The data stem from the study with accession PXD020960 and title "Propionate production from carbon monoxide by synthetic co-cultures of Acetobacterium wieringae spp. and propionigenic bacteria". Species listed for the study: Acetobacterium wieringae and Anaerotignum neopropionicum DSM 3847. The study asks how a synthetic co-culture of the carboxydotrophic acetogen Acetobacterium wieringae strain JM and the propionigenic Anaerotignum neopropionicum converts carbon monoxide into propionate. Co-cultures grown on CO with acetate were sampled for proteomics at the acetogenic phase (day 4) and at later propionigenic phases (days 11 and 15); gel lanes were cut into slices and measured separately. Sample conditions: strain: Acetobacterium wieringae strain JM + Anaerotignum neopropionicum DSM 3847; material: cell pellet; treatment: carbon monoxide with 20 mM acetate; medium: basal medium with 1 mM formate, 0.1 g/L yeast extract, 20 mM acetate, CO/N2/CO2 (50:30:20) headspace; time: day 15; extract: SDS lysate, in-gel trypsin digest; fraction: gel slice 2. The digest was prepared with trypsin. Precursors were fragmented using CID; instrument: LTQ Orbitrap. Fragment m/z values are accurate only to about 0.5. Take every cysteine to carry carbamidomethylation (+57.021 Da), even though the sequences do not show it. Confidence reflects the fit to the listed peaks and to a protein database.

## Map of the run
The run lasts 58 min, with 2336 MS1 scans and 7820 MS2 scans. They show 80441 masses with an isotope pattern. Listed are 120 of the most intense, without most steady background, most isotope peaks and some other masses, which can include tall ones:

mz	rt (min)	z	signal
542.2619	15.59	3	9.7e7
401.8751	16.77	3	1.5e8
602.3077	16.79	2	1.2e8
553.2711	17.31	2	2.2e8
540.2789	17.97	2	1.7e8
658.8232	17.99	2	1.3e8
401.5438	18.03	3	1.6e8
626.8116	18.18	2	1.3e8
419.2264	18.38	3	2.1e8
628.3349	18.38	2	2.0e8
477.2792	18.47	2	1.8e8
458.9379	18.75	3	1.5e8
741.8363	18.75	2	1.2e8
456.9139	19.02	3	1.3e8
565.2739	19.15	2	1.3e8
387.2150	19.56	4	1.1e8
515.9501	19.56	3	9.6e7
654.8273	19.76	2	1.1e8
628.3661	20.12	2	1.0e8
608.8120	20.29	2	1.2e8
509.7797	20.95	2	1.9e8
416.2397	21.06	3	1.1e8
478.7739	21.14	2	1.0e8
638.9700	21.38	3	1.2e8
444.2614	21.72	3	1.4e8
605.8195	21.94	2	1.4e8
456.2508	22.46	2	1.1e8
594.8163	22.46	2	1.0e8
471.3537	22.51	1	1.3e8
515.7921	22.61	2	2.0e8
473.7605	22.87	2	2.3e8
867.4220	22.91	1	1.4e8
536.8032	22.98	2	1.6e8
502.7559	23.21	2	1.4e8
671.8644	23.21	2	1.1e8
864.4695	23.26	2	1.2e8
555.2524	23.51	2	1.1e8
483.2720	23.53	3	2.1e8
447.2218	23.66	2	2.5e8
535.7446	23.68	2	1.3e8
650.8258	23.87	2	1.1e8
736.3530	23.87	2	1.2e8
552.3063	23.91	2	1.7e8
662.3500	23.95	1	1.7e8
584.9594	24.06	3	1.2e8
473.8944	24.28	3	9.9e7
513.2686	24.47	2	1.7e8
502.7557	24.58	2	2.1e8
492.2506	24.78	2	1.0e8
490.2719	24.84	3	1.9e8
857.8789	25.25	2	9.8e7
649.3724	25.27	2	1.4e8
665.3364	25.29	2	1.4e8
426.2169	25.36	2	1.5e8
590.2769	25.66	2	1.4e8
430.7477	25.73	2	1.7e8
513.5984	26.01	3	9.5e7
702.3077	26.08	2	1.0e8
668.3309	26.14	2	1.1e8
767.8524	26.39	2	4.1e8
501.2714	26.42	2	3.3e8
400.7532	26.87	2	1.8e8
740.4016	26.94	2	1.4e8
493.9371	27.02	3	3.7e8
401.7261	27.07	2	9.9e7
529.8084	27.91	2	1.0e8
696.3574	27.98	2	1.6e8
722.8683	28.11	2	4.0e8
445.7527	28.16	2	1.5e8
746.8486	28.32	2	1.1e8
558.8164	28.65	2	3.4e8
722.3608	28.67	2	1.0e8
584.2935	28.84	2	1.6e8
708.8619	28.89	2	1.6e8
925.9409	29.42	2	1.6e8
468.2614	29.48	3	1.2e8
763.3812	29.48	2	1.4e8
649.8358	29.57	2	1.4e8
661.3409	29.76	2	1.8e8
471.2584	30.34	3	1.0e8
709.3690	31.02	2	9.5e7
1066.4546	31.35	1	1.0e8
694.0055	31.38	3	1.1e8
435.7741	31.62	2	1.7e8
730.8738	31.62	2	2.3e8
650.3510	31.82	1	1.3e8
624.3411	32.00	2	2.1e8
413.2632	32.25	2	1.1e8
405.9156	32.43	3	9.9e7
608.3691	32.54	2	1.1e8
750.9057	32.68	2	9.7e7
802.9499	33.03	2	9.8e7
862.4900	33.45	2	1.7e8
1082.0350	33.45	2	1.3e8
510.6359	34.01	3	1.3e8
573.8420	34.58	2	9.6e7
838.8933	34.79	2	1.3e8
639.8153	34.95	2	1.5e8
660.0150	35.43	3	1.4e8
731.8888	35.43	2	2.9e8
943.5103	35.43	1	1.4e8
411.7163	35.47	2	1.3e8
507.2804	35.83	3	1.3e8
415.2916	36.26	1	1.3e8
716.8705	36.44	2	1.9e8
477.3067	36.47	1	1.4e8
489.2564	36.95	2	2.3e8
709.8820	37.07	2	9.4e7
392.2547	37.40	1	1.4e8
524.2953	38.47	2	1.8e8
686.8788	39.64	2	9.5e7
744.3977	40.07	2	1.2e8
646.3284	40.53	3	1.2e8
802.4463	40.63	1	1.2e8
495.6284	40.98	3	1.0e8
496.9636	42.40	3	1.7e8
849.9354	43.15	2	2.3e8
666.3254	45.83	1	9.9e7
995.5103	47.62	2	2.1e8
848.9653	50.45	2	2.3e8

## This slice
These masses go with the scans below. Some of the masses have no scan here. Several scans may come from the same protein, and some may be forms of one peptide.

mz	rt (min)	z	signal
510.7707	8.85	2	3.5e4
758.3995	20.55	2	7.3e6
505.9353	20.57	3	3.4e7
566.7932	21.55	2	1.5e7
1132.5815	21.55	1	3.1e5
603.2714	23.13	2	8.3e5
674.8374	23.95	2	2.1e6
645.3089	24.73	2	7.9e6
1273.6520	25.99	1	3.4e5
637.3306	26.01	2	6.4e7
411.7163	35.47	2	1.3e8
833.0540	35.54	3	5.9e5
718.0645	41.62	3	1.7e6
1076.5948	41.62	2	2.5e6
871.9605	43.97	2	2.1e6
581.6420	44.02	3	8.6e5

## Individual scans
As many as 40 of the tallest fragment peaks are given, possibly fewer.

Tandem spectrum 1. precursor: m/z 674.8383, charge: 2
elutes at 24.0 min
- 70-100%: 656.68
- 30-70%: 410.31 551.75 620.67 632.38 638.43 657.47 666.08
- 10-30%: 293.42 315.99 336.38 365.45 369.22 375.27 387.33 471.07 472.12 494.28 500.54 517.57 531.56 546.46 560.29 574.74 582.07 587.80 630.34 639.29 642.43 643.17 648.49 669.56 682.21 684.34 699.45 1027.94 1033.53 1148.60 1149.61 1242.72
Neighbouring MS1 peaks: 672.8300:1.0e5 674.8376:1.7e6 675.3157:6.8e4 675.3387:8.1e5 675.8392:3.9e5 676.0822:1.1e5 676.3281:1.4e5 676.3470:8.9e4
Peak annotations: 632.38 -> y5+; 1033.53 -> y9+; 517.57 -> y9++; 1148.60 -> y10+; 574.74 -> y10++; 699.45 -> b7-H2O+; 375.27 -> a4+; 666.08 -> p-H2O++
ID: TVDSSNLTDQLR
Probability: 0.55

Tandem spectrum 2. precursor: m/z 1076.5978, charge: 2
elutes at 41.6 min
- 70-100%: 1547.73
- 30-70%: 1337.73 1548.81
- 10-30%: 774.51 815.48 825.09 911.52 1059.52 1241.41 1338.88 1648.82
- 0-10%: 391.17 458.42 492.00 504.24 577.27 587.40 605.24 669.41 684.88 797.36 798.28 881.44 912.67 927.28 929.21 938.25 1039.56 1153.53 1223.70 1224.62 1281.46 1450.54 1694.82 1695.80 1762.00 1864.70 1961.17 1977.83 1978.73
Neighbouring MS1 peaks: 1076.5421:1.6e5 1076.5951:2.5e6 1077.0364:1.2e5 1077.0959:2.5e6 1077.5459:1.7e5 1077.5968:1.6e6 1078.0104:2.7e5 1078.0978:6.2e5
Peak annotations: 458.42 -> y4+; 911.52 -> y8+; 1039.56 -> y9+; 1153.53 -> y10+; 1337.73 -> y12+; 669.41 -> y12++; 1547.73 -> y14+; 774.51 -> y14++; 1648.82 -> y15+; 825.09 -> y15++; 1762.00 -> y16+; 881.44 -> y16++; 938.25 -> y17++; 391.17 -> b3+; 504.24 -> b4+; 605.24 -> b5+; 815.48 -> b7+; 1241.41 -> b11+; 1694.82 -> b15+; 1977.83 -> b18+; 929.21 -> y17-H2O++; 587.40 -> b5-H2O+; 1961.17 -> b18-NH3+; 797.36 -> b7-H2O+ or y7-NH3+; 1338.88 -> y12+ isotope; 1548.81 -> y14+ isotope; 1695.80 -> b15+ isotope; 1978.73 -> b18+ isotope
ID: NYILTPLPSNQPENIGLIR
Probability: 0.99

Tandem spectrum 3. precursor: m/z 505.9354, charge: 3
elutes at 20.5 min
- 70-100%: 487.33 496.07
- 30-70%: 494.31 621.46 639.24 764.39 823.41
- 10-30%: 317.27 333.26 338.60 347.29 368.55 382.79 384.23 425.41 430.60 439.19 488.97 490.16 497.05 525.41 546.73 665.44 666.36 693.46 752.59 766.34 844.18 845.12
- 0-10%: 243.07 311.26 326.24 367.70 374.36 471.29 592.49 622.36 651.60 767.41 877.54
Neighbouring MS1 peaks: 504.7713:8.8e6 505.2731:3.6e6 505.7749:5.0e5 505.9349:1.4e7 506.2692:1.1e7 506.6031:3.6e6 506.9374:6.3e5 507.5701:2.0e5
Peak annotations: 525.41 -> y4+; 639.24 -> y5+; 823.41 -> y7+; 592.49 -> b5+; 764.39 -> b7+; 382.79 -> b7++; 877.54 -> b8+; 439.19 -> b8++; 496.07 -> b9++; 546.73 -> b10++; 243.07 -> y2-H2O+; 487.33 -> b9-H2O++; 347.29 -> b6++ or b3-H2O+
ID: INHNITALNTYNK
Probability: 0.99

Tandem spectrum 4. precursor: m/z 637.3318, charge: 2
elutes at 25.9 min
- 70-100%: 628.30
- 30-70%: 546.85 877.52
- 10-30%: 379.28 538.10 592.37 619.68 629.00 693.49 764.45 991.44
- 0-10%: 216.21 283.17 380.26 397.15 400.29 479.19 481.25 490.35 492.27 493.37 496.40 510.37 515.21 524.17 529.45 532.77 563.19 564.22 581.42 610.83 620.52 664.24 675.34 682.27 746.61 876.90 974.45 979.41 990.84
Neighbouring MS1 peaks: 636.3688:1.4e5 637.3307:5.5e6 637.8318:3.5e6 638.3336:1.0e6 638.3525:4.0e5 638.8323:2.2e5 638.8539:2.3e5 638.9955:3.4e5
Against scan 3, the neutral mass is about 242.14 Da lighter. Recurring here: scan 3's b5+, b7+, b8+ and b10++. Moved by the same mass: that scan's y4+ to 283.17 (y2+ here), y5+ to 397.15 (y3+ here), y7+ to 581.42 (y5+ here).
Peak annotations: 283.17 -> y2+; 397.15 -> y3+; 510.37 -> y4+; 581.42 -> y5+; 682.27 -> y6+; 479.19 -> b4+; 592.37 -> b5+; 693.49 -> b6+; 764.45 -> b7+; 877.52 -> b8+; 991.44 -> b9+; 546.85 -> b10++; 379.28 -> y3-H2O+; 492.27 -> y4-H2O+; 563.19 -> y5-H2O+; 664.24 -> y6-H2O+; 675.34 -> b6-H2O+; 746.61 -> b7-H2O+; 974.45 -> b9-NH3+; 628.30 -> p-H2O++
ID: INHNITALNTY
Probability: 0.99

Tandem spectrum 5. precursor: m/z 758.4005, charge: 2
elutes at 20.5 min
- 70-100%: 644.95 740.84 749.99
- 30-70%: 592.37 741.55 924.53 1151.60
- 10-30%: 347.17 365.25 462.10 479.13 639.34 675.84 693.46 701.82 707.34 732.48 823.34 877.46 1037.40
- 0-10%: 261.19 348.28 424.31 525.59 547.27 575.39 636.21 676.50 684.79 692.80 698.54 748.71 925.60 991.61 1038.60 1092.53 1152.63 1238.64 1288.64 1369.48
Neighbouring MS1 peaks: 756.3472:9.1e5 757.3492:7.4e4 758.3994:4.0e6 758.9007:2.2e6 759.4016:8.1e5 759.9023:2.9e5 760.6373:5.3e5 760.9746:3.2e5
Same neutral mass as scan 3, in a different charge state and at about the same time. Shared peaks include that scan's b5+, b8+, y5+ and y7+.
Peak annotations: 261.19 -> y2+; 424.31 -> y3+; 639.34 -> y5+; 823.34 -> y7+; 924.53 -> y8+; 1037.40 -> y9+; 1151.60 -> y10+; 1288.64 -> y11+; 644.95 -> y11++; 701.82 -> y12++; 365.25 -> b3+; 479.13 -> b4+; 592.37 -> b5+; 693.46 -> b6+; 877.46 -> b8+; 991.61 -> b9+; 1092.53 -> b10+; 692.80 -> y12-H2O++; 347.17 -> b3-H2O+; 462.10 -> b4-NH3+; 575.39 -> b5-NH3+; 1238.64 -> b11-NH3+; 925.60 -> y8+ isotope; 1038.60 -> y9+ isotope; 1152.63 -> y10+ isotope
ID: INHNITALNTYNK
Probability: 0.99

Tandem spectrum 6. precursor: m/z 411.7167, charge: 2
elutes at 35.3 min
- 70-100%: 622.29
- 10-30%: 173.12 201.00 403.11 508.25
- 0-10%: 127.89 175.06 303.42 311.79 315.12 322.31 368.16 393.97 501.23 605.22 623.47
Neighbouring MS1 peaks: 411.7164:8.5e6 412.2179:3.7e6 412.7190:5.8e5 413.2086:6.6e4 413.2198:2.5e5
Peak annotations: no ion series assigned
ID: unidentified

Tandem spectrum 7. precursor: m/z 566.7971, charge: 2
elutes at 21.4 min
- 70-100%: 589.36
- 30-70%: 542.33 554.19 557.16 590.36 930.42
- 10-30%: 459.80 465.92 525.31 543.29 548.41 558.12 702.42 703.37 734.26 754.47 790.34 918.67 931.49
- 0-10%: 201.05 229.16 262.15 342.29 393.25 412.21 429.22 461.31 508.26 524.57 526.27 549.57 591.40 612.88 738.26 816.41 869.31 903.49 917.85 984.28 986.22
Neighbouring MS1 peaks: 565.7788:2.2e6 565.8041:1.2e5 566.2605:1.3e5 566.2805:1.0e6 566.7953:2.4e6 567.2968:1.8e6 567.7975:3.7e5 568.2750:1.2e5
Peak annotations: 461.31 -> y4+; 790.34 -> y7+; 903.49 -> y8+; 412.21 -> b5-H2O+; 525.31 -> b6-H2O+; 526.27 -> b6-H2O+ isotope
ID: ASALSLENAEK
Probability: 0.99

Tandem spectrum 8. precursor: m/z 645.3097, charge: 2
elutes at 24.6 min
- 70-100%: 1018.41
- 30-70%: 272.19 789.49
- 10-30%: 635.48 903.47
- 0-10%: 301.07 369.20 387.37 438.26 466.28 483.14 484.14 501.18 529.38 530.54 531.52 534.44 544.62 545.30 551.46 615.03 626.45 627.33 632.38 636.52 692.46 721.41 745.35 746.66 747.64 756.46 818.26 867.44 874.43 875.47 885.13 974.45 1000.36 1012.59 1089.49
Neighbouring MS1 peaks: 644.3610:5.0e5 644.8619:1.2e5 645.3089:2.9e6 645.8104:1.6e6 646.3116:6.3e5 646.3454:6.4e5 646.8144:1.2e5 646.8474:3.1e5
Peak annotations: 272.19 -> y2+; 534.44 -> y4+; 692.46 -> y6+; 789.49 -> y7+; 1089.49 -> y10+; 545.30 -> y10++; 501.18 -> b5+; 756.46 -> b8+; 1018.41 -> b10+; 483.14 -> b5-H2O+; 484.14 -> b5-NH3+; 1000.36 -> b10-H2O+; 903.47 -> y8+ or b9+
ID: SLGENPSAFDPR
Probability: 0.99

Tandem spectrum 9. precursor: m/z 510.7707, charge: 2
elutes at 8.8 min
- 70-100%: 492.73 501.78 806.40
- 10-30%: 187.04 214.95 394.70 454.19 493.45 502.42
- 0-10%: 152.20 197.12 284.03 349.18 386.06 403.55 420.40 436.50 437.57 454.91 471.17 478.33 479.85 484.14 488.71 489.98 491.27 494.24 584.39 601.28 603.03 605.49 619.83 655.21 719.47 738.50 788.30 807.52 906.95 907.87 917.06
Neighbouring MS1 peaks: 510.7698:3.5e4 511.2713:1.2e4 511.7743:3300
Peak annotations: 349.18 -> y3+; 420.40 -> y4+; 491.27 -> y5+; 605.49 -> y6+; 719.47 -> y7+; 806.40 -> y8+; 454.19 -> y9++; 214.95 -> b2+; 601.28 -> b6+; 788.30 -> y8-H2O+; 394.70 -> y8-H2O++; 197.12 -> b2-H2O+; 584.39 -> b6-NH3+; 655.21 -> b7-NH3+; 187.04 -> a2+; 501.78 -> p-H2O++; 807.52 -> y8+ isotope
ID: LTSNNAATTK
Probability: 0.99

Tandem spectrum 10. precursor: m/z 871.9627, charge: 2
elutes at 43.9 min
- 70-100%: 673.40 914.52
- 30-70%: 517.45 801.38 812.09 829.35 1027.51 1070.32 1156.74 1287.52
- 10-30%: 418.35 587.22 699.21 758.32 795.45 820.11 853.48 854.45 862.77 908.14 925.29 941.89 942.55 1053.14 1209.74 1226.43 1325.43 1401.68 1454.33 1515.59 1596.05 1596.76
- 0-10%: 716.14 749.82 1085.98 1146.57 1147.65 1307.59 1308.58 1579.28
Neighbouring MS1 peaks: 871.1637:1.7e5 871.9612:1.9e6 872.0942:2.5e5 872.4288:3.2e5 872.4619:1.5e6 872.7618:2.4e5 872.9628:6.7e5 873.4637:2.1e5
Peak annotations: 418.35 -> y4+; 517.45 -> y5+; 673.40 -> y7+; 801.38 -> y8+; 914.52 -> y9+; 1027.51 -> y10+; 1156.74 -> y11+; 1287.52 -> y12+; 1401.68 -> y13+; 1515.59 -> y14+; 758.32 -> y14++; 587.22 -> b5+; 716.14 -> b6+; 829.35 -> b7+; 942.55 -> b8+; 1070.32 -> b9+; 1226.43 -> b11+; 1325.43 -> b12+; 1596.76 -> b15+; 699.21 -> b6-NH3+; 925.29 -> b8-NH3+; 1307.59 -> b12-H2O+; 862.77 -> p-H2O++
ID: NINNMEIIQGVVEAAK
Probability: 0.99

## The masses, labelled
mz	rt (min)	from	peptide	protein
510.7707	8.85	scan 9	LTSNNAATTK	Flagellin (A0A5D0WNR5)
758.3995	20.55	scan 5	INHNITALNTYNK	Flagellin (A0A5D0WNR5)
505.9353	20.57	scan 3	INHNITALNTYNK	Flagellin (A0A5D0WNR5)
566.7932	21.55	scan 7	ASALSLENAEK	Cobalt-zinc-cadmium resistance protein CzcB (A0A136WIY0)
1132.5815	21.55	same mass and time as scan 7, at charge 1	ASALSLENAEK	Cobalt-zinc-cadmium resistance protein CzcB (A0A136WIY0)
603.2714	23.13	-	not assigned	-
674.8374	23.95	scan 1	TVDSSNLTDQLR (uncertain)	Cobalt-zinc-cadmium resistance protein CzcB (A0A136WIY0), if the peptide is right
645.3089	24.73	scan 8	SLGENPSAFDPR	fba
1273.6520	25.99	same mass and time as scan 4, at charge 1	INHNITALNTY	Flagellin (A0A5D0WNR5)
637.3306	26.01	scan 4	INHNITALNTY	Flagellin (A0A5D0WNR5)
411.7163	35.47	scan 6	not assigned	-
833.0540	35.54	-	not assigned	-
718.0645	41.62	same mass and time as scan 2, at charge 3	NYILTPLPSNQPENIGLIR	Prephenate dehydrogenase (A0A5D0WJ02)
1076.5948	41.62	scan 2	NYILTPLPSNQPENIGLIR	Prephenate dehydrogenase (A0A5D0WJ02)
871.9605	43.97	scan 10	NINNMEIIQGVVEAAK	fba
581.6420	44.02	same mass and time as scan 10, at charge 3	NINNMEIIQGVVEAAK	fba

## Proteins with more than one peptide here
- Scans 3, 4, 5 and 9: 3 peptides of Flagellin (FXB42_08730, A0A5D0WNR5, Acetobacterium wieringae). These scans cover residues 3-25 of its 359 residues.
- Scans 8 and 10: 2 peptides of Fructose-bisphosphate aldolase (fba, A0A136WE92, Anaerotignum neopropionicum). These scans cover residues 24-39 and 275-286 of its 315 residues.